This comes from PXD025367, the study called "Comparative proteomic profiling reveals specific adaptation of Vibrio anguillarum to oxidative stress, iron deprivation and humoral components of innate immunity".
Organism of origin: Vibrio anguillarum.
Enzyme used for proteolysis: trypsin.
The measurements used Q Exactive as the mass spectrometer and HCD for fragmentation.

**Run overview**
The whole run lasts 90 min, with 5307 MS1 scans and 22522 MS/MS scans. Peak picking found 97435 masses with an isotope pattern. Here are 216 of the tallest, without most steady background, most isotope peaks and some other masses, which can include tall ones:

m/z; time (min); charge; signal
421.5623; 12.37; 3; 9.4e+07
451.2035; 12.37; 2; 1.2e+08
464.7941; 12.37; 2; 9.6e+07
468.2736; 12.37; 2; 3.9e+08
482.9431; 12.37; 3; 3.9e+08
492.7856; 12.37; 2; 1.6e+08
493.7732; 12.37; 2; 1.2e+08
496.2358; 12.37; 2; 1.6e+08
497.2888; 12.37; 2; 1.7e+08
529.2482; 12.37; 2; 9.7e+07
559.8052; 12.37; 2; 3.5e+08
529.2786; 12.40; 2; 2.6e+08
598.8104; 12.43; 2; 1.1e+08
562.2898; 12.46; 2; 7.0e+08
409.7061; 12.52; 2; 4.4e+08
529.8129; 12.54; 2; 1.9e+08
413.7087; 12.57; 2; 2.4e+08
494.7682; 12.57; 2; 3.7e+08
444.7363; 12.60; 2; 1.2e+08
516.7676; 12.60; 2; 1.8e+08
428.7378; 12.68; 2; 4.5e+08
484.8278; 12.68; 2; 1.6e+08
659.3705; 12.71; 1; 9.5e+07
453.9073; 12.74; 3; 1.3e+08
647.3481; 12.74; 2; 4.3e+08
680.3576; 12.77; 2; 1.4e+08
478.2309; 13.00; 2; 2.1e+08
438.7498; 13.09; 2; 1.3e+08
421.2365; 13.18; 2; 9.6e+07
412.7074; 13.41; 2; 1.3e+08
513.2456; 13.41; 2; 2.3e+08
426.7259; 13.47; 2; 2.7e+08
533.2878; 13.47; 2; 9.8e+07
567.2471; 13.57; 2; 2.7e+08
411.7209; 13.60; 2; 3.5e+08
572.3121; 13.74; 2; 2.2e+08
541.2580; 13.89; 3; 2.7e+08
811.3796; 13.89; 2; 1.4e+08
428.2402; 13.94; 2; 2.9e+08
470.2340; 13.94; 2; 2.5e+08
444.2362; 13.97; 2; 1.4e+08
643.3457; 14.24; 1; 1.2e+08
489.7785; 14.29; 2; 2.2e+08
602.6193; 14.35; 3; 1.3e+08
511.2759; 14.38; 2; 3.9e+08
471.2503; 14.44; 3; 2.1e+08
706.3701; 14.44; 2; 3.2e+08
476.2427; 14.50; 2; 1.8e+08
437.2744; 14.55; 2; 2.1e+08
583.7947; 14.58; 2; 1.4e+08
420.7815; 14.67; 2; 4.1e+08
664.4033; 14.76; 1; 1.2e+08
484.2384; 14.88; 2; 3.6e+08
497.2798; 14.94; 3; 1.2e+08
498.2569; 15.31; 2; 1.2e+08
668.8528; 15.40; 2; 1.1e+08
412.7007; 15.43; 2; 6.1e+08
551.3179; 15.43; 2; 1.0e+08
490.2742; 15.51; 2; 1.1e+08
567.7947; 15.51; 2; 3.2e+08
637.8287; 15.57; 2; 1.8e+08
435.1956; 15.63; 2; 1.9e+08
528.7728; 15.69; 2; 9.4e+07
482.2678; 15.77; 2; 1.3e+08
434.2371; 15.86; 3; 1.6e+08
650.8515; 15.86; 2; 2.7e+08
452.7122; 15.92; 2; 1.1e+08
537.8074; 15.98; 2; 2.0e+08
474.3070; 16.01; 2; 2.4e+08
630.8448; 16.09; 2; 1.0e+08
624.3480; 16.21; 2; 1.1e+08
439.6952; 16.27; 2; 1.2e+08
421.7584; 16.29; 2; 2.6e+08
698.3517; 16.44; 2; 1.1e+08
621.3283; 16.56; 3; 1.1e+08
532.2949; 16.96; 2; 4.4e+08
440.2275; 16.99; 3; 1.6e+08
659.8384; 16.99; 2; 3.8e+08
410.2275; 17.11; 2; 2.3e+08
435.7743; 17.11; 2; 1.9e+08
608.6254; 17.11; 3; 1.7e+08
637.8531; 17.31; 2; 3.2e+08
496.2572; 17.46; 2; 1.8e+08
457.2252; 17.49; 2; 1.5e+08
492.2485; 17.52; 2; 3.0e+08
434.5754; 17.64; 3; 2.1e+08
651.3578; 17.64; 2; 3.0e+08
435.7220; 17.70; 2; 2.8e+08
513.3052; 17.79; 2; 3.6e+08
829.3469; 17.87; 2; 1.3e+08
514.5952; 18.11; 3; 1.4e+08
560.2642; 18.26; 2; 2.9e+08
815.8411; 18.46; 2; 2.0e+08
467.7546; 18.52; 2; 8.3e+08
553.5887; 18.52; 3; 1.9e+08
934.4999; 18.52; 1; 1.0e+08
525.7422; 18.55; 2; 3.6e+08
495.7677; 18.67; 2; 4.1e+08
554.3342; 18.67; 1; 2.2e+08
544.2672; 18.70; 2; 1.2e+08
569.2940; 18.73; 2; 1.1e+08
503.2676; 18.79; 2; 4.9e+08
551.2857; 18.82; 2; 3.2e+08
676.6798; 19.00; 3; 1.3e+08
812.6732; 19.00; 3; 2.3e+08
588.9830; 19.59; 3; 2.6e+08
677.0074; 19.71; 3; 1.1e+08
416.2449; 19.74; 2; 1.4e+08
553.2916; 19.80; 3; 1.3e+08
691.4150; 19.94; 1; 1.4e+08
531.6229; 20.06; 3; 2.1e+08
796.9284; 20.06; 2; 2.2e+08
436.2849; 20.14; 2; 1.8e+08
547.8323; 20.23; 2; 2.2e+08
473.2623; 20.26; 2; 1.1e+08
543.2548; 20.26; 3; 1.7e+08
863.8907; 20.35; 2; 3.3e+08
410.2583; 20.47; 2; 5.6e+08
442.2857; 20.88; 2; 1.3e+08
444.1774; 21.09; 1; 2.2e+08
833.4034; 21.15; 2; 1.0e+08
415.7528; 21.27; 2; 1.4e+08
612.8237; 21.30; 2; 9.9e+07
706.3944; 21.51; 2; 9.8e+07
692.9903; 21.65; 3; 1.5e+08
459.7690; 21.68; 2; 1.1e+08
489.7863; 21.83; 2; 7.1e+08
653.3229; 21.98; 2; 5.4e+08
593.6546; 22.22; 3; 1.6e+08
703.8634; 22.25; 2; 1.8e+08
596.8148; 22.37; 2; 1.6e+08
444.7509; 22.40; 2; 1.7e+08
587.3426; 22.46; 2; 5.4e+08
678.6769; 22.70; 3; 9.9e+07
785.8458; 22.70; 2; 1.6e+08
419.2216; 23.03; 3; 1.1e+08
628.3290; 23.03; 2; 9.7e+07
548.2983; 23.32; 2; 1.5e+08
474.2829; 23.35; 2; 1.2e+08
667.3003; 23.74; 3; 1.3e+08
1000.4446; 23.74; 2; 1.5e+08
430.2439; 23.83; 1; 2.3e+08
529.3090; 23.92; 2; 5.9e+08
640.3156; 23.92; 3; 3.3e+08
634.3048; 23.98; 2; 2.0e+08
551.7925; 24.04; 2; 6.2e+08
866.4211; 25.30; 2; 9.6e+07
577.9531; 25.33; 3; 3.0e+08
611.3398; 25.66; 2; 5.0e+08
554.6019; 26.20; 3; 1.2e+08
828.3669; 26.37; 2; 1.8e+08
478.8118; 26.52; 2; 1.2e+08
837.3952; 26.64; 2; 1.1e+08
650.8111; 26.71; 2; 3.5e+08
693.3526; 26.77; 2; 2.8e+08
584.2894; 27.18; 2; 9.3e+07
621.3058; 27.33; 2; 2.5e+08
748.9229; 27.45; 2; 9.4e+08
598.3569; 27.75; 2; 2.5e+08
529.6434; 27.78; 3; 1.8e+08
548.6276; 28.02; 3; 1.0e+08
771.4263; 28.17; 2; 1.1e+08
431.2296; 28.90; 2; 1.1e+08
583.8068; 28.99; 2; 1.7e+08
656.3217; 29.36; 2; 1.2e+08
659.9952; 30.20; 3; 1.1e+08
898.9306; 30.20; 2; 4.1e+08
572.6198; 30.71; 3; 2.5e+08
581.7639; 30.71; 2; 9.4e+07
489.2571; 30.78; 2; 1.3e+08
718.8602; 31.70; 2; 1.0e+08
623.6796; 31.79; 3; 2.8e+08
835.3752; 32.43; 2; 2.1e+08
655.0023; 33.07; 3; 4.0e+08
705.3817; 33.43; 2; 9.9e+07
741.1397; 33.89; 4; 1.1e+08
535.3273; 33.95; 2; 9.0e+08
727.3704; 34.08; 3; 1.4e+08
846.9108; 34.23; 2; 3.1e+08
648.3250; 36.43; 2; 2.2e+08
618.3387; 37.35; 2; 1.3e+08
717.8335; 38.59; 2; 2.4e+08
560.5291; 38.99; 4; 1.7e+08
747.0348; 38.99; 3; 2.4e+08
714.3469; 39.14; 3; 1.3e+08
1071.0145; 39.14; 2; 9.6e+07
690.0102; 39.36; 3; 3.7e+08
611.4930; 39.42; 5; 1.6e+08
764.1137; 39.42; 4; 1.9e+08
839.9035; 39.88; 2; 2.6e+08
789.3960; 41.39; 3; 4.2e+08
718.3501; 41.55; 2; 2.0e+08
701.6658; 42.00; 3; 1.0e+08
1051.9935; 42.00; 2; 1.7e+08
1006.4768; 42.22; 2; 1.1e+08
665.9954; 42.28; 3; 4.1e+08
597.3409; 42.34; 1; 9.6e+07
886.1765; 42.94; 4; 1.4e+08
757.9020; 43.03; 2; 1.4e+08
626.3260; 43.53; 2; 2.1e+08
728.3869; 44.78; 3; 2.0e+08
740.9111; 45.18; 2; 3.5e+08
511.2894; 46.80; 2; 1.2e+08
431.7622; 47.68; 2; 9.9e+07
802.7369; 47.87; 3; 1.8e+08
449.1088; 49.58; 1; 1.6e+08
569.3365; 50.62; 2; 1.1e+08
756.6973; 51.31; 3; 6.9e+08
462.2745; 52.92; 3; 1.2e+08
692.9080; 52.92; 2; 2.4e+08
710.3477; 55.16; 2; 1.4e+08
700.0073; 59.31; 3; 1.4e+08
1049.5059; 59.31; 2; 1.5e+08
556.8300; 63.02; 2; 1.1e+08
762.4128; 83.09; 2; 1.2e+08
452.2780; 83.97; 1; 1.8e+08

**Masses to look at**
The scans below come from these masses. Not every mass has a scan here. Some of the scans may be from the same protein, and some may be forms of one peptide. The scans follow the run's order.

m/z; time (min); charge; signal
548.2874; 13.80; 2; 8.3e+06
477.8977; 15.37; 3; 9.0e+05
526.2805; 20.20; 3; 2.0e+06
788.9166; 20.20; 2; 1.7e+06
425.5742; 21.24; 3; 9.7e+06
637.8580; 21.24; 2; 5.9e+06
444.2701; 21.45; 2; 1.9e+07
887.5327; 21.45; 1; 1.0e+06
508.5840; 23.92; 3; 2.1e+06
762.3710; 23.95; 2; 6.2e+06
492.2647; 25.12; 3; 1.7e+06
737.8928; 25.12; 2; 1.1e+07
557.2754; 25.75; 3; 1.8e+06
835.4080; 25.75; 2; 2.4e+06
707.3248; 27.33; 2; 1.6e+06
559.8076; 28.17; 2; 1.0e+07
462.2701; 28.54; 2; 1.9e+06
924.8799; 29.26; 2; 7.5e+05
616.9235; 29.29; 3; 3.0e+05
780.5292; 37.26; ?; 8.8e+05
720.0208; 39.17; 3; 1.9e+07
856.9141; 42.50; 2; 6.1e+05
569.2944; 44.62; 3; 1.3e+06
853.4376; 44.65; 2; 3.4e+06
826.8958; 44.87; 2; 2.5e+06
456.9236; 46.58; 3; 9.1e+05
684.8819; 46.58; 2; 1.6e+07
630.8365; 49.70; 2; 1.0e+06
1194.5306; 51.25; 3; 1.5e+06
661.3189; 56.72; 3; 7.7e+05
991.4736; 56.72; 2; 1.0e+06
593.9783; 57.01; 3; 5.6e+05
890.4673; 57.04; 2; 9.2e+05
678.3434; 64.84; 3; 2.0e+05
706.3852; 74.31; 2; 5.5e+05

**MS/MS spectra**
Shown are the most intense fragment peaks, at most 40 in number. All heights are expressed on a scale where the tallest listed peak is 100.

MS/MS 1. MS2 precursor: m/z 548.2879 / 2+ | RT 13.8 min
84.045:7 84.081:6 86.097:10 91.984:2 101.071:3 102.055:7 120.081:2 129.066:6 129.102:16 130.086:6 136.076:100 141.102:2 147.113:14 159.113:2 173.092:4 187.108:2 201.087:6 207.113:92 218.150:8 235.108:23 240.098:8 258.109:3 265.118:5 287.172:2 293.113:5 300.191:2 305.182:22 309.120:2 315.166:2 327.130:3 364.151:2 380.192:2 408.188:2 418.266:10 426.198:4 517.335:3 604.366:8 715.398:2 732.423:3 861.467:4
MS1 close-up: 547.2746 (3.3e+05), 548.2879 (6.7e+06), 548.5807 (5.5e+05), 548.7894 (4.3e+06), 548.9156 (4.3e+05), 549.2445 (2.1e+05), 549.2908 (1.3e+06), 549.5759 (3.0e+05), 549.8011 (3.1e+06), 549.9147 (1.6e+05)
Annotated peaks: y1 (147.113); y2 (218.150); y3 (305.182); y4 (418.266); y5 (517.335); y6 (604.366); y7 (732.423); y8 (861.467); b2 (235.108); b3 (364.151); y1-H2O (129.102); y1-NH3 (130.086); y3-H2O (287.172); y7-NH3 (715.398); a2 (207.113); int(SV-CO) (159.113); int(SV) (187.108); int(EQ-H2O) (240.098); int(EQ) (258.109); int(YE-CO) (265.118); int(YE) (293.113); int(SVI) (300.191); int(QSV) (315.166); imm E-H2O (84.045); imm K-NH3 (84.081); imm L/I (86.097); imm Q (101.071); imm E (102.055); imm Y (136.076)
Best match: AYEQSVISAK (99%)
Source protein: Outer membrane protein TolC (tolC, A0AAW4AV72)

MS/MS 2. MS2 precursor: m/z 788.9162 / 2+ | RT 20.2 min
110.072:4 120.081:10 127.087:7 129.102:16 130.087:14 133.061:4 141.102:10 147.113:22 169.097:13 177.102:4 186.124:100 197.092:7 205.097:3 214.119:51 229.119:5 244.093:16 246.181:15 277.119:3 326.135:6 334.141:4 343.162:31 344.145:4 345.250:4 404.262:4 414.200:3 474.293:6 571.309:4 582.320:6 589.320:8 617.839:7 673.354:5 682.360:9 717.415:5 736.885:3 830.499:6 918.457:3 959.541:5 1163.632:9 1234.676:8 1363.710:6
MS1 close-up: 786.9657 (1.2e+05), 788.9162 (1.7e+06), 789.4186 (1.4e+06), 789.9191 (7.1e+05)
Annotated peaks: y1 (147.113); y2 (246.181); y3 (345.250); y4 (474.293); y5 (589.320); y6 (717.415); y7 (830.499); y8 (959.541); y10 (1163.632); y10(2+) (582.320); y11 (1234.676); y11(2+) (617.839); y12 (1363.710); y12(2+) (682.360); b2 (214.119); b3 (343.162); b4 (414.200); y1-H2O (129.102); y1-NH3 (130.087); y5-H2O (571.309); y12-H2O(2+) (673.354); b2-NH3 (197.092); b3-NH3 (326.135); a2 (186.124); int(GF-CO) (177.102); int(GF) (205.097); int(VE) (229.119); int(FE) (277.119); int(GFE) (334.141); int(DEV) (344.145); imm F (120.081)
Best match: NVEAGFELKDEVVK (99%)
Source protein: Nucleotide-binding protein EAY46_00445 (EAY46_00445, A0ABR9YZR0)

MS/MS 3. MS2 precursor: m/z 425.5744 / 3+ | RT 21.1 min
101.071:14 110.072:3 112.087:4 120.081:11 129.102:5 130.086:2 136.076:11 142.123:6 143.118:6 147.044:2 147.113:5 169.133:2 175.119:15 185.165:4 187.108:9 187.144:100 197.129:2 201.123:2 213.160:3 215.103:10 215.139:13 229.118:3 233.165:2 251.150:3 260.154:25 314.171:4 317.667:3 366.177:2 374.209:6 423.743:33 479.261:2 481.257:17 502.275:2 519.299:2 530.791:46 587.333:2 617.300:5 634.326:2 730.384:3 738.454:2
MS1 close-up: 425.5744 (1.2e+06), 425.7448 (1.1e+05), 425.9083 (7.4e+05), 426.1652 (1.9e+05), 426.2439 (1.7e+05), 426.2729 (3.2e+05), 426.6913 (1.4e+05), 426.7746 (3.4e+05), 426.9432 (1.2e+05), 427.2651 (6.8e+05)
Annotated peaks: y1 (175.119); y4 (519.299); y4(2+) (260.154); y5 (634.326); y5(2+) (317.667); y6(2+) (374.209); y7(2+) (423.743); y8(2+) (481.257); y9(2+) (530.791); y10(2+) (587.333); b2 (215.139); y4-NH3 (502.275); y4-H2O(2+) (251.150); y5-NH3 (617.300); y6-NH3 (730.384); b2-H2O (197.129); a2 (187.144); int(IV-CO) (185.165); int(VD-CO) (187.108); int(LD-CO) (201.123); int(IV) (213.160); int(VD) (215.103); int(LD) (229.118); int(VDV) (314.171); imm R-NH3 (112.087)
Best match: TIVDVLDSTRR (99%)
Source protein: Outer membrane protein TolC (tolC, A0AAW4AV72)

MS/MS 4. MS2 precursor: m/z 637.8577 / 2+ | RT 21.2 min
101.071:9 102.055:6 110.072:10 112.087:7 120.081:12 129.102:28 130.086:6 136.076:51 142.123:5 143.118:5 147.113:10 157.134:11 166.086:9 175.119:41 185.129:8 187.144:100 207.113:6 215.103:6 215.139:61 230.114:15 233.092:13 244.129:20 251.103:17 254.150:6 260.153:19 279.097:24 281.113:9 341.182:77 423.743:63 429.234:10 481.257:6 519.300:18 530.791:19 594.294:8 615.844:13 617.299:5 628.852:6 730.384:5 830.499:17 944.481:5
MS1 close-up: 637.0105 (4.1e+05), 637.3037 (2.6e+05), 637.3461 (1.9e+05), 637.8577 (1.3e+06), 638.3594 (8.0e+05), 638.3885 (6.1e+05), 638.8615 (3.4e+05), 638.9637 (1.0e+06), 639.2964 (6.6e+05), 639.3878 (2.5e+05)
The same neutral mass as scan 3, in a different charge state and at about the same time. Shared peaks include that scan's b2, y1, y4, y7(2+), y8(2+) and y9(2+).
Annotated peaks: y1 (175.119); y4 (519.300); y7(2+) (423.743); y8(2+) (481.257); y9(2+) (530.791); b2 (215.139); b4 (429.234); y5-NH3 (617.299); y6-NH3 (730.384); a2 (187.144); prec-H2O(2+) (628.852); int(VD) (215.103); imm R-NH3 (112.087)
Best match: TIVDVLDSTRR (99%)
Source protein: Outer membrane protein TolC (tolC, A0AAW4AV72)

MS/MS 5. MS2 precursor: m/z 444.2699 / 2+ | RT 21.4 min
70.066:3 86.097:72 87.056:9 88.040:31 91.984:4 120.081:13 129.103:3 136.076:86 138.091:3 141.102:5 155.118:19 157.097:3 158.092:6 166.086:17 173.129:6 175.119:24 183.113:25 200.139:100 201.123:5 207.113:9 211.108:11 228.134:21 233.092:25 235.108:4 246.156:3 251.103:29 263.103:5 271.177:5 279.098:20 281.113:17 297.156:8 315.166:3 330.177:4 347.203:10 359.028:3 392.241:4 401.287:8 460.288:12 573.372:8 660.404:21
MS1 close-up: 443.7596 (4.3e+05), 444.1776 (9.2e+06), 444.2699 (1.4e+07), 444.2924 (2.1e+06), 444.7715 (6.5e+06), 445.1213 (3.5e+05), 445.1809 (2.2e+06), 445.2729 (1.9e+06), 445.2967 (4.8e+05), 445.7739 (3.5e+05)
Annotated peaks: y1 (175.119); y2 (246.156); y3 (347.203); y4 (460.288); y5 (573.372); y6 (660.404); b2 (228.134); b3 (315.166); y1-NH3 (158.092); y3-NH3 (330.177); b2-NH3 (211.108); b3-H2O (297.156); a1 (87.056); a2 (200.139); int(LS-CO) (173.129); int(LS-H2O) (183.113); int(LS) (201.123); imm L/I (86.097)
Best match: NLSLLTAR (99%)
Source protein: Outer membrane protein TolC (tolC, A0AAW4AV72)

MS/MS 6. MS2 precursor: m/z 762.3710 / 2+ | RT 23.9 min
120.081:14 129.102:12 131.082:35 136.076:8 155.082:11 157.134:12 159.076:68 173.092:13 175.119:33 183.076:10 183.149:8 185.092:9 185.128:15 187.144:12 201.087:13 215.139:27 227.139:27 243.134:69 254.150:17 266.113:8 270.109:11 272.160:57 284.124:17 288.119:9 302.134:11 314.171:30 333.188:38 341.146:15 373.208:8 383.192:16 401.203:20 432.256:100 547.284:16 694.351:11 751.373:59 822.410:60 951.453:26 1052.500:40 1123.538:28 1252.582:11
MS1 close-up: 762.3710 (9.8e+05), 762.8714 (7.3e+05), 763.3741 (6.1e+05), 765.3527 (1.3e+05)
Annotated peaks: y1 (175.119); y3 (333.188); y4 (432.256); y5 (547.284); y6 (694.351); y7 (751.373); y8 (822.410); y9 (951.453); y10 (1052.500); y11 (1123.538); y12 (1252.582); b2 (159.076); b3 (272.160); b4 (401.203); b3-H2O (254.150); b4-H2O (383.192); a2 (131.082); a4 (373.208); int(AT-H2O) (155.082); int(AL-CO) (157.134); int(AT) (173.092); int(EA-H2O) (183.076); int(AL) (185.128); int(EA) (201.087); int(LE-CO) (215.139); int(LE) (243.134); int(EAT-H2O) (284.124); int(EAT) (302.134); int(ALE) (314.171); imm F (120.081)
Best match: SALEATEAGFDVGTR (99%)
Source protein: Outer membrane protein TolC (tolC, A0AAW4AV72)

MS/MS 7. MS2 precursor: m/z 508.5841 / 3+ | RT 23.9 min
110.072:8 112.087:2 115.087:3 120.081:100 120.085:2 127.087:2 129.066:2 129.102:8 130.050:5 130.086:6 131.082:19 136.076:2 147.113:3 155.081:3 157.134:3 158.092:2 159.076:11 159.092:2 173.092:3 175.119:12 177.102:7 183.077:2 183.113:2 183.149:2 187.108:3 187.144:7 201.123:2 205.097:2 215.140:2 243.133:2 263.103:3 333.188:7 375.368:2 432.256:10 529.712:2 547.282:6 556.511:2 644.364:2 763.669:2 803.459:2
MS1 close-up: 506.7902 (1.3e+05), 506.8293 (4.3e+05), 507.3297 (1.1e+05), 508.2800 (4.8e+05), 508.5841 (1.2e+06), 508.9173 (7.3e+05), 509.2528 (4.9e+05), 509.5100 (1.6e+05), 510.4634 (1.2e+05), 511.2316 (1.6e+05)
The same neutral mass as scan 6, at another charge and at about the same time. Recurring here: that scan's b2, y1, y3, y4 and y5.
Annotated peaks: y1 (175.119); y3 (333.188); y4 (432.256); y5 (547.282); b2 (159.076); y1-NH3 (158.092); a2 (131.082); int(AG) (129.066); int(AT-H2O) (155.081); int(AT) (173.092); int(GF-CO) (177.102); int(GF) (205.097); int(LE-CO) (215.140); int(LE) (243.133); int(FD) (263.103); imm R-NH3 (112.087); imm F (120.081)
Best match: SALEATEAGFDVGTR (90%)
Source protein: Outer membrane protein TolC (tolC, A0AAW4AV72)

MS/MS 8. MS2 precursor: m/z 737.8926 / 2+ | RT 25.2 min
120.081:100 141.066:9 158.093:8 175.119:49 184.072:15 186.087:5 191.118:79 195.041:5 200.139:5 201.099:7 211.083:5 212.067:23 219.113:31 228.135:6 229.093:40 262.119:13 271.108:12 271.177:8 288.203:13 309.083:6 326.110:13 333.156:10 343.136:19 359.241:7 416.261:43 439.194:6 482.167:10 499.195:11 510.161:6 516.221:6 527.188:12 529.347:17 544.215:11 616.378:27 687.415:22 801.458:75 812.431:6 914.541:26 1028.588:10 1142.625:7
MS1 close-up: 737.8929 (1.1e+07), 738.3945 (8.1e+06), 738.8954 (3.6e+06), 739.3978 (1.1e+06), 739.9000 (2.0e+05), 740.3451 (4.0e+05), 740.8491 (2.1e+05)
Annotated peaks: y1 (175.119); y2 (288.203); y3 (359.241); y4 (416.261); y5 (529.347); y6 (616.378); y7 (687.415); y8 (801.458); y9 (914.541); y10 (1028.588); y11 (1142.625); b2 (219.113); b3 (333.156); y1-NH3 (158.093); y2-NH3 (271.177); b5-NH3 (544.215); a2 (191.118); int(NA) (186.087); int(NI-CO) (200.139); int(NN-CO) (201.099); int(NI) (228.135); int(NN) (229.093); int(FN) (262.119); int(NNN) (343.136); imm F (120.081)
Best match: AFNNNINASIGALR (99%)
Source protein: Outer membrane protein TolC (tolC, A0AAW4AV72)

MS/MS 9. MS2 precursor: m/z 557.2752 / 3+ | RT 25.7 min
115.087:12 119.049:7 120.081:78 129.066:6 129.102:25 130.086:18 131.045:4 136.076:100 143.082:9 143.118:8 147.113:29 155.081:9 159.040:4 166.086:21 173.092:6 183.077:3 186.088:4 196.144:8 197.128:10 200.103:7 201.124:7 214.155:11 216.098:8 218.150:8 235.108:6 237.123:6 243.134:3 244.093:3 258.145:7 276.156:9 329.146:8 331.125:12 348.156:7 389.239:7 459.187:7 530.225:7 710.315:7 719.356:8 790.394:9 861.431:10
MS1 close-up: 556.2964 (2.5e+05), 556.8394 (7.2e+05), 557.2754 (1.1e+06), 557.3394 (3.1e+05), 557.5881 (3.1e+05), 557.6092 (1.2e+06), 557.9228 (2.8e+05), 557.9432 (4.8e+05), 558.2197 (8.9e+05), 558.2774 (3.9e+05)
Annotated peaks: y1 (147.113); y2 (276.156); y3 (389.239); y6 (719.356); y7 (790.394); y8 (861.431); b2 (200.103); b3 (329.146); b6 (710.315); y1-H2O (129.102); y1-NH3 (130.086); y2-H2O (258.145); b2-NH3 (183.077); b4-NH3 (459.187); b5-NH3 (530.225); int(AA-CO) (115.087); int(AA) (143.082); int(SQ) (216.098); int(AY) (235.108); int(LE) (243.134); int(QD) (244.093); int(SQD) (331.125); int(AEF) (348.156); imm F (120.081); imm Y (136.076)
Best match: QAEFAYVAASQDLEK (99%)
Source protein: Outer membrane protein TolC (tolC, A0AAW4AV72)

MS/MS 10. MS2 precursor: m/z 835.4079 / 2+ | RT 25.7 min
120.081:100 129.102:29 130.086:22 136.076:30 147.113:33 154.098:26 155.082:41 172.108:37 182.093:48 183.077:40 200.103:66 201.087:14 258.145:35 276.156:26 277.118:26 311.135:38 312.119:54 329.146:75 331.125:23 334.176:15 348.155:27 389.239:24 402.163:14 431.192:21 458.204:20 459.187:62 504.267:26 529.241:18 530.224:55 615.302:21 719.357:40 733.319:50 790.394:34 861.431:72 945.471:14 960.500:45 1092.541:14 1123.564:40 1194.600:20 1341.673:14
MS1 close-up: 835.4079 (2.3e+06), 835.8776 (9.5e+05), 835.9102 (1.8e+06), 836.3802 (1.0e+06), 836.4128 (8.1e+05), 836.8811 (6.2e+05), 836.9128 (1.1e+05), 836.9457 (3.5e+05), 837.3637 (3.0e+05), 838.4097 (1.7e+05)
Same neutral mass as scan 9, at another charge and at about the same time. The peaks in common include scan 9's b2, b3, y1, y2, y3, y6, y7 and y8.
Annotated peaks: y1 (147.113); y2 (276.156); y3 (389.239); y4 (504.267); y6 (719.357); y7 (790.394); y8 (861.431); y9 (960.500); y10 (1123.564); y11 (1194.600); y12 (1341.673); b2 (200.103); b3 (329.146); y1-H2O (129.102); y1-NH3 (130.086); y2-H2O (258.145); y5-NH3 (615.302); b2-H2O (182.093); b2-NH3 (183.077); b3-H2O (311.135); b3-NH3 (312.119); b4-H2O (458.204); b4-NH3 (459.187); b5-H2O (529.241); b5-NH3 (530.224); a2 (172.108); int(AE) (201.087); int(EF) (277.118); int(SQD) (331.125); int(AYV) (334.176); int(AEF) (348.155); int(ASQD) (402.163); imm F (120.081); imm Y (136.076)
Best match: QAEFAYVAASQDLEK (99%)
Source protein: Outer membrane protein TolC (tolC, A0AAW4AV72)

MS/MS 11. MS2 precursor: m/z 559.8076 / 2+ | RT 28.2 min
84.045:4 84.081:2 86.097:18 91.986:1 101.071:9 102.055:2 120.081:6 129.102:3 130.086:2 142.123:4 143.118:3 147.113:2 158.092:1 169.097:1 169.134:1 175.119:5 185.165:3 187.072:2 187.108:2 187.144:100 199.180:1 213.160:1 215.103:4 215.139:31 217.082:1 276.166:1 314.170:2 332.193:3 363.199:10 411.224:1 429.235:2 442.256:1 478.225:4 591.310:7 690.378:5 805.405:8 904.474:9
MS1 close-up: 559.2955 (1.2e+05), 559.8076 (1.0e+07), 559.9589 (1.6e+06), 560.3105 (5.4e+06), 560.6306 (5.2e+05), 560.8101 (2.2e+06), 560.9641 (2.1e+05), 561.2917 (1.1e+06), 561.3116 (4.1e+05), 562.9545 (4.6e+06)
Relative to scan 4, this peptide measures about 156.10 Da lighter. The peaks in common include scan 4's b2, b4 and y1. Shifted by that mass: that scan's y4 to 363.199 (y3 here).
Annotated peaks: y1 (175.119); y2 (276.166); y3 (363.199); y4 (478.225); y5 (591.310); y6 (690.378); y7 (805.405); y8 (904.474); b2 (215.139); b4 (429.235); y1-NH3 (158.092); b4-H2O (411.224); a2 (187.144); int(IV-CO) (185.165); int(VD-CO) (187.108); int(IV) (213.160); int(VD) (215.103); int(VDV) (314.170); imm L/I (86.097)
Best match: TIVDVLDSTR (99%)
Source protein: Outer membrane protein TolC (tolC, A0AAW4AV72)

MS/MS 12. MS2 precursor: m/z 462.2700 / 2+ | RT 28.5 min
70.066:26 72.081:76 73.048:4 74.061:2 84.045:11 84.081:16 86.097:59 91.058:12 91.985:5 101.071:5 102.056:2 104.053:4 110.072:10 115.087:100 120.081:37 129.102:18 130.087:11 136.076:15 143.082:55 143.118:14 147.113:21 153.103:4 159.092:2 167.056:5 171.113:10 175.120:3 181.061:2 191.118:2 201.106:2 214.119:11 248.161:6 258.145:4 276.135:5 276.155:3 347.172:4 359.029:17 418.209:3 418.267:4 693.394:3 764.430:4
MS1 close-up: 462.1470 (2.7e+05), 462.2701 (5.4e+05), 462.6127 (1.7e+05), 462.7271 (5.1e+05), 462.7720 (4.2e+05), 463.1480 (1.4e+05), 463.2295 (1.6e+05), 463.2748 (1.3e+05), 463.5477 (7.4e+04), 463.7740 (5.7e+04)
Annotated peaks: none
Best match: unidentified

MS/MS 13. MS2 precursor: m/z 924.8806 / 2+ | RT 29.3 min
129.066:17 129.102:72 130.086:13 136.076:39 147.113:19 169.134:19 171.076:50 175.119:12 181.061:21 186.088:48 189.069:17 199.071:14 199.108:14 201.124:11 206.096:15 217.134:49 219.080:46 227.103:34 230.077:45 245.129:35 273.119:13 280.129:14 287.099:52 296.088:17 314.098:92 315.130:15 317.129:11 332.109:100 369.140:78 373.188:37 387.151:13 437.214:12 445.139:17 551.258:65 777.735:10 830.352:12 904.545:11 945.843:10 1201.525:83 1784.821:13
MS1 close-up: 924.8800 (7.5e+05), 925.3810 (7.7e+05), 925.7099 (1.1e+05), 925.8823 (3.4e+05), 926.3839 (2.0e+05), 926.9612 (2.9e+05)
Annotated peaks: y3 (437.214); y4 (551.258); y9 (1201.525); b3 (332.109); y2-NH3 (273.119); b2-H2O (199.071); b3-H2O (314.098); b4-H2O (445.139); int(MGQ) (317.129); int(QPF) (373.188); imm Y (136.076)
Best match: ESDMGQPFQYDNFRD (90%)
Source protein: Nucleotide-binding protein EAY46_00445 (EAY46_00445, A0ABR9YZR0)

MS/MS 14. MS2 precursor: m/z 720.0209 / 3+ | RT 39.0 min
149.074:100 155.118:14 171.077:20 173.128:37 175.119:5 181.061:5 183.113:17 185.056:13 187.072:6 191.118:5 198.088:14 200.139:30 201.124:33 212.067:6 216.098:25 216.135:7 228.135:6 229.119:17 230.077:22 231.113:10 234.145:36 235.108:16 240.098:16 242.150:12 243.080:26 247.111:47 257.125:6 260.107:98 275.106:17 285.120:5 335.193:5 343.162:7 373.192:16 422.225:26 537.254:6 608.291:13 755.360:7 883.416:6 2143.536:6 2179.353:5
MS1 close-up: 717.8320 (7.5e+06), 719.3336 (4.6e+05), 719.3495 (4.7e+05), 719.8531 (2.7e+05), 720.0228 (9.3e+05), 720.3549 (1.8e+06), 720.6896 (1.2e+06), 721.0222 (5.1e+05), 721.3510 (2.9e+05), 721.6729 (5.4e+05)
Annotated peaks: none
Best match: none found

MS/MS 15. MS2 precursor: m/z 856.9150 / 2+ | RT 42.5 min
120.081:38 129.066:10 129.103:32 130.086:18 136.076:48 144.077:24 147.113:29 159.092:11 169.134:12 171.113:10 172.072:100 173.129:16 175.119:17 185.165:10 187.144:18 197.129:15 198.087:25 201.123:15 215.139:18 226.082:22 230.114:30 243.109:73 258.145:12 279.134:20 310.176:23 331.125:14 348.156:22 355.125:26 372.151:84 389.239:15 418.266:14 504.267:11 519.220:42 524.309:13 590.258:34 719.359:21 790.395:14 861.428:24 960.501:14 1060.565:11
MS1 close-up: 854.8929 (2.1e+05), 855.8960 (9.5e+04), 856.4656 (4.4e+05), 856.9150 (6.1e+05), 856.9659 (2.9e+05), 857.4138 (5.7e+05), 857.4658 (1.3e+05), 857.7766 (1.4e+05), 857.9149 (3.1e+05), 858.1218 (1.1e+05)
Against scan 9, the neutral mass is about 43.01 Da heavier. The peaks in common include scan 9's y1, y3, y6, y7 and y8. Shifted by that mass: that scan's b2 to 243.109, b3 to 372.151.
Annotated peaks: y1 (147.113); y3 (389.239); y4 (504.267); y6 (719.359); y7 (790.395); y8 (861.428); y9 (960.501); b1 (172.072); b2 (243.109); b3 (372.151); b4 (519.220); b5 (590.258); y1-H2O (129.103); y1-NH3 (130.086); y2-H2O (258.145); b2-NH3 (226.082); b3-NH3 (355.125); a1 (144.077); int(VA) (171.113); int(AAS) (230.114); int(SQD) (331.125); int(AEF) (348.156); imm F (120.081); imm Y (136.076)
Best match: [+43.0058]-QAEFAYVAASQDLEK (90%)
Source protein: Outer membrane protein TolC (tolC, A0AAW4AV72)

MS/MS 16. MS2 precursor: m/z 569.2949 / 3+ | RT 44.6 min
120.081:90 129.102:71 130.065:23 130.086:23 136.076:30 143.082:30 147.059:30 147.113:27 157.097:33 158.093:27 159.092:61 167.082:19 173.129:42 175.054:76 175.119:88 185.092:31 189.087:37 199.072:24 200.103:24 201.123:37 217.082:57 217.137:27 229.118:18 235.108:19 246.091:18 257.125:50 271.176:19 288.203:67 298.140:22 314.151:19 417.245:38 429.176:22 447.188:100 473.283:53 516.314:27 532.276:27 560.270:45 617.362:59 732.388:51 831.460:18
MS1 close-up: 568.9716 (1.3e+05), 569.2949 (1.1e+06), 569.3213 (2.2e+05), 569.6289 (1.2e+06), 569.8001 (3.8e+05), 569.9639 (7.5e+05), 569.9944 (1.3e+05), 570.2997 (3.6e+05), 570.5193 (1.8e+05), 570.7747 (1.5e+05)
Annotated peaks: y1 (175.119); y2 (288.203); y3 (417.245); y4 (516.314); y5 (617.362); y6 (732.388); y7 (831.460); b2 (185.092); b4 (447.188); b5 (560.270); y1-NH3 (158.093); y2-NH3 (271.176); b2-H2O (167.082); b3-H2O (314.151); b4-H2O (429.176); a2 (157.097); a5 (532.276); int(TV-CO) (173.129); int(SE-CO) (189.087); int(SE-H2O) (199.072); int(TV) (201.123); int(SE) (217.082); int(DI) (229.118); int(SF) (235.108); imm F (120.081)
Best match: PSFDIVSEVDTVELR (99%)
Source protein: Nucleotide-binding protein EAY46_00445 (EAY46_00445, A0ABR9YZR0)

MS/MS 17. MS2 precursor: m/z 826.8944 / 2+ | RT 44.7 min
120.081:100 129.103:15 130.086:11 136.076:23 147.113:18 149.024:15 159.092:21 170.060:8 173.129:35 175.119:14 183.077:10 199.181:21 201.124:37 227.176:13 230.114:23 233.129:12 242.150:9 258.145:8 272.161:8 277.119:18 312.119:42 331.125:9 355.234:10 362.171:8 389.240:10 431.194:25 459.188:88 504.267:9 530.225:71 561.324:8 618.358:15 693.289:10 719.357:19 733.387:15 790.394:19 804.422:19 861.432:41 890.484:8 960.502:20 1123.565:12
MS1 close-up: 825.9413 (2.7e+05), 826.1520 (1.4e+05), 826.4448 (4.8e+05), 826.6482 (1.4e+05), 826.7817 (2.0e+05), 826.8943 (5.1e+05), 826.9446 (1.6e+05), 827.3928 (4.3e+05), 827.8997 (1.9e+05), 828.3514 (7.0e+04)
Against scan 10, the neutral mass is about 17.03 Da lighter. Shared peaks include that scan's y1, y3, y4, y6, y7, y8, y9 and y10. Moved by the same mass: scan 10's b2 to 183.077, b3 to 312.119.
Annotated peaks: y1 (147.113); y3 (389.240); y4 (504.267); y6 (719.357); y7 (790.394); y8 (861.432); y9 (960.502); y10 (1123.565); b2 (183.077); b3 (312.119); b4 (459.188); b5 (530.225); b6 (693.289); y1-H2O (129.103); y1-NH3 (130.086); y2-H2O (258.145); a4 (431.194); int(AAS) (230.114); int(VAA) (242.150); int(EF) (277.119); int(SQD) (331.125); imm F (120.081); imm Y (136.076)
Best match: [-17.0265]-QAEFAYVAASQDLEK (99%)
Source protein: Outer membrane protein TolC (tolC, A0AAW4AV72)

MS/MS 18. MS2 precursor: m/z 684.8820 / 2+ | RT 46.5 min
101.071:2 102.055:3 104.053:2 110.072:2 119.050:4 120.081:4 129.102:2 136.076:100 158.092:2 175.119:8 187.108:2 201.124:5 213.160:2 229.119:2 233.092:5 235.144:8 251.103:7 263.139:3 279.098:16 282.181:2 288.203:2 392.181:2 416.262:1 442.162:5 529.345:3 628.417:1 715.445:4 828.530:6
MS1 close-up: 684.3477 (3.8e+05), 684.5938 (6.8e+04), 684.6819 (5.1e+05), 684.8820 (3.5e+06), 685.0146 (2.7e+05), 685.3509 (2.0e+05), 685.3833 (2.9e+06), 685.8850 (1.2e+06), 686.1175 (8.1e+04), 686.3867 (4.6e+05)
Annotated peaks: y1 (175.119); y2 (288.203); y3 (416.262); y4 (529.345); y5 (628.417); y6 (715.445); y7 (828.530); b2 (279.098); b3 (442.162); y1-NH3 (158.092); a2 (251.103); int(SV) (187.108); int(LS) (201.124); int(VL) (213.160); int(YV-CO) (235.144); int(YV) (263.139); imm Q (101.071); imm Y (136.076)
Best match: YDYVLSVLQLR (99%)
Source protein: Outer membrane protein TolC (tolC, A0AAW4AV72)

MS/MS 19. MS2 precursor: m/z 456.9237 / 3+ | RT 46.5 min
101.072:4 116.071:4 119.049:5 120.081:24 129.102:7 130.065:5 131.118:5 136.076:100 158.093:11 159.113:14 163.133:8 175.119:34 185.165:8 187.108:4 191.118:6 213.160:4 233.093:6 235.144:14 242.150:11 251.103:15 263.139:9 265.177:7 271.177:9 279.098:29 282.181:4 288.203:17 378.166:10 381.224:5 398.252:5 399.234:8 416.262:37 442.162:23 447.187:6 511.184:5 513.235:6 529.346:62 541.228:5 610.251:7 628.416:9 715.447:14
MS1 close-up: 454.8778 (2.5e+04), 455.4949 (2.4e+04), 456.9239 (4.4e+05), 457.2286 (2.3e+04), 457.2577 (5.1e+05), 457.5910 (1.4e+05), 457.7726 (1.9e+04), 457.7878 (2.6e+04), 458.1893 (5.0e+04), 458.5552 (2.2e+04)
The same neutral mass as scan 18, at another charge and at about the same time. Shared peaks include that scan's b2, b3, y1, y2, y3, y4, y5 and y6.
Annotated peaks: y1 (175.119); y2 (288.203); y3 (416.262); y4 (529.346); y4(2+) (265.177); y5 (628.416); y6 (715.447); b2 (279.098); b3 (442.162); b4 (541.228); y1-NH3 (158.093); y2-NH3 (271.177); y3-H2O (398.252); y3-NH3 (399.234); a2 (251.103); a4 (513.235); int(SV-CO) (159.113); int(VL-CO) (185.165); int(SV) (187.108); int(VL) (213.160); int(YV-CO) (235.144); int(LQ) (242.150); int(YV) (263.139); int(DYV) (378.166); imm Q (101.072); imm Y (136.076)
Best match: YDYVLSVLQLR (99%)
Source protein: Outer membrane protein TolC (tolC, A0AAW4AV72)

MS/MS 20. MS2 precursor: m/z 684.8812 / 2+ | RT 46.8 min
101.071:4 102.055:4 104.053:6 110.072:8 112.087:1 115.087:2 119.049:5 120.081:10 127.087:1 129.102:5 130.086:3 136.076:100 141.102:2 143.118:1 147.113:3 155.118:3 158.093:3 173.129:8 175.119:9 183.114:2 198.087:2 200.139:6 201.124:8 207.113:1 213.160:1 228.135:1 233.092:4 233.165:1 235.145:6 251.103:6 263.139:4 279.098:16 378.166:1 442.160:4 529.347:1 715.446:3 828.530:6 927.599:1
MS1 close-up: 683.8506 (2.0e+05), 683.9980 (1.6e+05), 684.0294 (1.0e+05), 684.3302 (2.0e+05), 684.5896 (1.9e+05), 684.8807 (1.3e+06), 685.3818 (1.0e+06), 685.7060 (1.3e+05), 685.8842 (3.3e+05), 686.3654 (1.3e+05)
The same neutral mass as scan 19, at another charge and at about the same time. Recurring here: that scan's b2, b3, y1, y4 and y6.
Annotated peaks: y1 (175.119); y4 (529.347); y6 (715.446); y7 (828.530); y8 (927.599); b2 (279.098); b3 (442.160); y1-NH3 (158.093); a2 (251.103); int(LS-CO) (173.129); int(LS-H2O) (183.114); int(LS) (201.124); int(VL) (213.160); int(YV-CO) (235.145); int(YV) (263.139); int(DYV) (378.166); imm Q (101.071); imm R-NH3 (112.087); imm Y (136.076)
Best match: YDYVLSVLQLR (99%)
Source protein: Outer membrane protein TolC (tolC, A0AAW4AV72)

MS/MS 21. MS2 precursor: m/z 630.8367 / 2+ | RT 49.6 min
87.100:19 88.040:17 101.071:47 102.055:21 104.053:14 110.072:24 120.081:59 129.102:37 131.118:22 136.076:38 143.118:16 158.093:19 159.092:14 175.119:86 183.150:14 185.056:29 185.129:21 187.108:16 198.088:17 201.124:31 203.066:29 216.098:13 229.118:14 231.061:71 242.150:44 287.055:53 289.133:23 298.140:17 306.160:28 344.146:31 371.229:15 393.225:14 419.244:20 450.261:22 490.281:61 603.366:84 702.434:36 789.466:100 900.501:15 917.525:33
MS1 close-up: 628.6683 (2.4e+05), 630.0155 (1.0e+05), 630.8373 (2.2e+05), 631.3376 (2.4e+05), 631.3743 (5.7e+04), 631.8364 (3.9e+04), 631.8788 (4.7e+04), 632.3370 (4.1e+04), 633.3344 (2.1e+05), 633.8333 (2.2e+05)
Annotated peaks: y1 (175.119); y2 (306.160); y3 (419.244); y4 (490.281); y5 (603.366); y6 (702.434); y7 (789.466); y8 (917.525); b2 (231.061); b3 (344.146); y1-NH3 (158.093); y2-NH3 (289.133); y8-NH3 (900.501); y8-H2O(2+) (450.261); a1 (88.040); a2 (203.066); int(IA) (185.129); int(SV) (187.108); int(QS-H2O) (198.088); int(DL-CO) (201.124); int(QS) (216.098); int(DL) (229.118); int(LQ) (242.150); int(SVIA) (371.229); imm Q (101.071); imm M (104.053)
Best match: DDLQSVIALMR (99%)
Source protein: Nucleotide-binding protein EAY46_00445 (EAY46_00445, A0ABR9YZR0)

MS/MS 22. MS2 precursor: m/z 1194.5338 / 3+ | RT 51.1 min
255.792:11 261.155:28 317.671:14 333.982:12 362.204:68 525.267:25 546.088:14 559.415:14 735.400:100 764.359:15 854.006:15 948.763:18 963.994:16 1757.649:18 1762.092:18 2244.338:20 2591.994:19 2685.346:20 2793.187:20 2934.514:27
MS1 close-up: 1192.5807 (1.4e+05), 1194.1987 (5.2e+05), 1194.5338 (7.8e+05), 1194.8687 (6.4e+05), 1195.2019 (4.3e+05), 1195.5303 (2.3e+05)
Annotated peaks: y3 (261.155); y4 (362.204); y5 (525.267); y7 (735.400)
Best match: YGDESNDNSNSQGDYNDFNVGINLNVPLYTGGK as its M+1 isotope (50%)
Source protein: Outer membrane protein TolC (tolC, A0AAW4AV72), if the peptide is right

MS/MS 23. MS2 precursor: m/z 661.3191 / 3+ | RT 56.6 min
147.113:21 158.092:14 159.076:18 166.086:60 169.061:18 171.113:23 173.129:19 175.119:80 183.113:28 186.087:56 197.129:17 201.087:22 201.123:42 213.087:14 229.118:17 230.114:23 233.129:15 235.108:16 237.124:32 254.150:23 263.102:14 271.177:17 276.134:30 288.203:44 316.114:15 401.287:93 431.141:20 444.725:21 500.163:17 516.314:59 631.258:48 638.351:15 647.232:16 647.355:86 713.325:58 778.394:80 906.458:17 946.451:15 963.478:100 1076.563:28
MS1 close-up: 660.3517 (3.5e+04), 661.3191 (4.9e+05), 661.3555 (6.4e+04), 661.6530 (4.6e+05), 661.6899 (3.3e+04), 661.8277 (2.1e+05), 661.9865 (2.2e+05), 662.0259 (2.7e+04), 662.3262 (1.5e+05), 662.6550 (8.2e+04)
Annotated peaks: y1 (175.119); y2 (288.203); y3 (401.287); y4 (516.314); y5 (647.355); y6 (778.394); y7 (906.458); y8 (963.478); y9 (1076.563); b2 (201.123); b6 (631.258); y1-NH3 (158.092); y2-NH3 (271.177); y7-H2O(2+) (444.725); y8-NH3 (946.451); b2-H2O (183.113); b3-H2O (254.150); a2 (173.129); int(SA) (159.076); int(LG) (171.113); int(GQ) (186.087); int(AE) (201.087); int(DI) (229.118); int(DF-CO) (235.108); int(DF) (263.102); int(FQ) (276.134); int(AED) (316.114); int(AEDD) (431.141)
Best match: LSAEDDFQLGQMMDILR (99%)
Source protein: Nucleotide-binding protein EAY46_00445 (EAY46_00445, A0ABR9YZR0)

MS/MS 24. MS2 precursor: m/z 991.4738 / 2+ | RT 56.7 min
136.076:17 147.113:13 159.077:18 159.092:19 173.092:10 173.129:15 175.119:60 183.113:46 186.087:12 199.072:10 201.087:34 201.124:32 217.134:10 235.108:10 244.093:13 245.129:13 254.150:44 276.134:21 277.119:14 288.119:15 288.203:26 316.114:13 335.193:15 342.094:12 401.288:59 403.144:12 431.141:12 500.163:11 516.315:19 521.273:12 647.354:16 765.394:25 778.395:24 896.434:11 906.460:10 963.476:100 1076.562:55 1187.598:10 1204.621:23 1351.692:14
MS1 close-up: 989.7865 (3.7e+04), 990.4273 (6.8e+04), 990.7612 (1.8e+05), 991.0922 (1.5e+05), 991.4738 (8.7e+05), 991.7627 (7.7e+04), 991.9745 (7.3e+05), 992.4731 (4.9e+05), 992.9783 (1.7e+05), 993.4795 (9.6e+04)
Same neutral mass as scan 23, at another charge and at about the same time. Recurring here: scan 23's y2, y3, y4, y5, y6, y7, y8 and y9.
Annotated peaks: y1 (175.119); y2 (288.203); y3 (401.288); y4 (516.315); y5 (647.354); y6 (778.395); y7 (906.460); y8 (963.476); y9 (1076.562); y10 (1204.621); y11 (1351.692); b2 (201.124); y10-NH3 (1187.598); b2-H2O (183.113); b3-H2O (254.150); a2 (173.129); int(SA) (159.077); int(AE-CO) (173.092); int(GQ) (186.087); int(AE) (201.087); int(FQ) (276.134); int(SAE) (288.119); int(AED) (316.114); int(SAED) (403.144); int(AEDD) (431.141)
Best match: LSAEDDFQLGQMMDILR (99%)
Source protein: Nucleotide-binding protein EAY46_00445 (EAY46_00445, A0ABR9YZR0)

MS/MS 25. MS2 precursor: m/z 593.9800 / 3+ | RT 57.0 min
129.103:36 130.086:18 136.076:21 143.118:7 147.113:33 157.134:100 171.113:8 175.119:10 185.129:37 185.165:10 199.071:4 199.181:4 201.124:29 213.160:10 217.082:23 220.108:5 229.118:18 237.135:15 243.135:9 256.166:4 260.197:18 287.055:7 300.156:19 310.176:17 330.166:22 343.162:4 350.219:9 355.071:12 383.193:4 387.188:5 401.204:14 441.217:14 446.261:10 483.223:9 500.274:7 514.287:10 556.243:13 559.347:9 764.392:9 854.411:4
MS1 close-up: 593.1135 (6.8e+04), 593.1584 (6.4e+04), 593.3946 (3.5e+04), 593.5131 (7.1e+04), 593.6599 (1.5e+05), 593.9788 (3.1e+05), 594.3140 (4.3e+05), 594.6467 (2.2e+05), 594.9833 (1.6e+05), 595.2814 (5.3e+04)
Annotated peaks: y1 (147.113); y2 (310.176); y3 (441.217); y4 (556.243); y7 (854.411); b2 (185.129); b4 (401.204); b5 (514.287); y1-H2O (129.103); y1-NH3 (130.086); y8-H2O(2+) (483.223); b4-H2O (383.193); a2 (157.134); int(VA-CO) (143.118); int(VA) (171.113); int(IV-CO) (185.165); int(TD-H2O) (199.071); int(DI-CO) (201.124); int(IV) (213.160); int(TD) (217.082); int(DI) (229.118); int(LE) (243.135); int(ALD) (300.156); int(ITD) (330.166); imm Y (136.076)
Best match: AITDIVALENALDMYK (99%)
Source protein: Type II secretion system core protein G (gspG, A0A191W7H0)
Likely co-fragmented peptide: VHIGLEDIDDLIADLK, 3+, precursor 593.66. Ions: b2 (237.135); y2 (260.197); b3 (350.219); y4 (446.261); y5 (559.347); b7 (764.392)

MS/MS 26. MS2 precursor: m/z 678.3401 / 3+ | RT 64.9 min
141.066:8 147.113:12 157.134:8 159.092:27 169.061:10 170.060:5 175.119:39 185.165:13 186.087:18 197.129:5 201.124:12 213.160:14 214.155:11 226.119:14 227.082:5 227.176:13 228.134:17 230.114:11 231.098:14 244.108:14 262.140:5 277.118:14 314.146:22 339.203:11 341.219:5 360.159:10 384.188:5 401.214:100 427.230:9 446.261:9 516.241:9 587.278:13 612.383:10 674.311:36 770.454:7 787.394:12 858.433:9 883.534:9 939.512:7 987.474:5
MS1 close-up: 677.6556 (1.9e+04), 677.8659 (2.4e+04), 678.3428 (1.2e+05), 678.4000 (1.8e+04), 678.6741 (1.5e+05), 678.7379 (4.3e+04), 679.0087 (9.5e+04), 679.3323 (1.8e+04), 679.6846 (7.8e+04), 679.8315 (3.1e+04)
Annotated peaks: y1 (175.119); y3 (401.214); y4 (516.241); y5 (587.278); y6 (674.311); y7 (787.394); y8 (858.433); y9 (987.474); b2 (186.087); b3 (314.146); b4 (427.230); y3-NH3 (384.188); b2-NH3 (169.061); int(LS) (201.124); int(II) (227.176); int(FE) (277.118); int(IMD) (360.159)
Best match: GQQIIMDLFEALSADPER (99%)
Source protein: Deoxyguanosinetriphosphate triphosphohydrolase-like protein (ERJ77_02855, A0A1E5FIL3)

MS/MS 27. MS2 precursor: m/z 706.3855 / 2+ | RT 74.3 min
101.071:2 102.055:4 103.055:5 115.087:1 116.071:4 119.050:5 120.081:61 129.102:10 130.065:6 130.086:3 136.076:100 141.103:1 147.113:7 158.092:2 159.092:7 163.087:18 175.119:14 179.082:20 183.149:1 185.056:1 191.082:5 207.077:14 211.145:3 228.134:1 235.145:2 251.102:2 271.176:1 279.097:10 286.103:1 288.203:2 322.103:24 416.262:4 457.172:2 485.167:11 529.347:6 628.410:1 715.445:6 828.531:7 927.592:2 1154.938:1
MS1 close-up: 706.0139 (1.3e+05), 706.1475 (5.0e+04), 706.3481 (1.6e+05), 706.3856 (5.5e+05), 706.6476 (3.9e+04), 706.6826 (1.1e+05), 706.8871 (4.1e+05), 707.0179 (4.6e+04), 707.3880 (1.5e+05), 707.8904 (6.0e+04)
Against scan 18, the neutral mass is about 43.01 Da heavier. The peaks in common include that scan's y1, y2, y3, y4, y5, y6 and y7. Moved by the same mass: that scan's b2 to 322.103, b3 to 485.167.
Annotated peaks: y1 (175.119); y2 (288.203); y3 (416.262); y4 (529.347); y5 (628.410); y6 (715.445); y7 (828.531); y8 (927.592); b1 (207.077); b2 (322.103); b3 (485.167); y1-NH3 (158.092); y2-NH3 (271.176); a1 (179.082); a3 (457.172); int(DY-CO) (251.102); int(DY) (279.097); imm Q (101.071); imm Y (136.076)
Best match: [+43.0058]-YDYVLSVLQLR (90%)
Source protein: Outer membrane protein TolC (tolC, A0AAW4AV72)

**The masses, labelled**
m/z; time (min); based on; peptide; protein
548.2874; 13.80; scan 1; AYEQSVISAK; tolC
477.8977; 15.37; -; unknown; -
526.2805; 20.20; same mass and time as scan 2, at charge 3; NVEAGFELKDEVVK; Nucleotide-binding protein EAY46_00445 (A0ABR9YZR0)
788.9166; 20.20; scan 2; NVEAGFELKDEVVK; Nucleotide-binding protein EAY46_00445 (A0ABR9YZR0)
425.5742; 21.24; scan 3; TIVDVLDSTRR; tolC
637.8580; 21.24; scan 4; TIVDVLDSTRR; tolC
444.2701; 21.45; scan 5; NLSLLTAR; tolC
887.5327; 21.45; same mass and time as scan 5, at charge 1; NLSLLTAR; tolC
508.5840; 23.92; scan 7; SALEATEAGFDVGTR; tolC
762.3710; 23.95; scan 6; SALEATEAGFDVGTR; tolC
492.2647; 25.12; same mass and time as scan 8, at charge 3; AFNNNINASIGALR; tolC
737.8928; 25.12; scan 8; AFNNNINASIGALR; tolC
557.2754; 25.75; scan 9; QAEFAYVAASQDLEK; tolC
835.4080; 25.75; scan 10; QAEFAYVAASQDLEK; tolC
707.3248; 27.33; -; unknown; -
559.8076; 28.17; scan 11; TIVDVLDSTR; tolC
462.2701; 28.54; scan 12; unknown; -
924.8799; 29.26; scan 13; ESDMGQPFQYDNFRD; Nucleotide-binding protein EAY46_00445 (A0ABR9YZR0)
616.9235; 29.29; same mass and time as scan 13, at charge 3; ESDMGQPFQYDNFRD; Nucleotide-binding protein EAY46_00445 (A0ABR9YZR0)
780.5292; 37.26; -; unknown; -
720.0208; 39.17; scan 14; unknown; -
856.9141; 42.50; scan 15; [+43.0058]-QAEFAYVAASQDLEK; tolC
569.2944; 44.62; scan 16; PSFDIVSEVDTVELR; Nucleotide-binding protein EAY46_00445 (A0ABR9YZR0)
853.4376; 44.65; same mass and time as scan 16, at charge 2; PSFDIVSEVDTVELR; Nucleotide-binding protein EAY46_00445 (A0ABR9YZR0)
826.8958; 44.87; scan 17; [-17.0265]-QAEFAYVAASQDLEK; tolC
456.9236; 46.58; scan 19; YDYVLSVLQLR; tolC
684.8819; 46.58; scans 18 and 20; YDYVLSVLQLR; tolC
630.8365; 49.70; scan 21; DDLQSVIALMR; Nucleotide-binding protein EAY46_00445 (A0ABR9YZR0)
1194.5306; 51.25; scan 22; YGDESNDNSNSQGDYNDFNVGINLNVPLYTGGK as its M+1 isotope (only a guess); tolC, if the peptide is right
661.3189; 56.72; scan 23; LSAEDDFQLGQMMDILR; Nucleotide-binding protein EAY46_00445 (A0ABR9YZR0)
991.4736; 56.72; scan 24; LSAEDDFQLGQMMDILR; Nucleotide-binding protein EAY46_00445 (A0ABR9YZR0)
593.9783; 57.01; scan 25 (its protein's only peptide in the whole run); AITDIVALENALDMYK; gspG (rests on one peptide)
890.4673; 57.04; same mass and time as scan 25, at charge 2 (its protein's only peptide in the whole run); AITDIVALENALDMYK; gspG (rests on one peptide)
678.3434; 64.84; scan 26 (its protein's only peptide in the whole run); GQQIIMDLFEALSADPER; Deoxyguanosinetriphosphate triphosphohydrolase-like protein (A0A1E5FIL3) (rests on one peptide)
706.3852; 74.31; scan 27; [+43.0058]-YDYVLSVLQLR; tolC

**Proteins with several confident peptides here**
- Scans 1, 3, 4, 5, 6, 7, 8, 9, 10, 11, 15, 17, 18, 19, 20 and 27: 8 peptides of Outer membrane protein TolC (tolC, A0AAW4AV72). These scans cover residues 241-248, 316-330, 341-390 and 403-413 of its 435 residues. Scan 22 may belong here too.
- Scans 2, 13, 16, 21, 23 and 24: 5 peptides of Nucleotide-binding protein EAY46_00445 (EAY46_00445, A0ABR9YZR0). These scans cover residues 2-16, 34-64 and 135-160 of its 160 residues.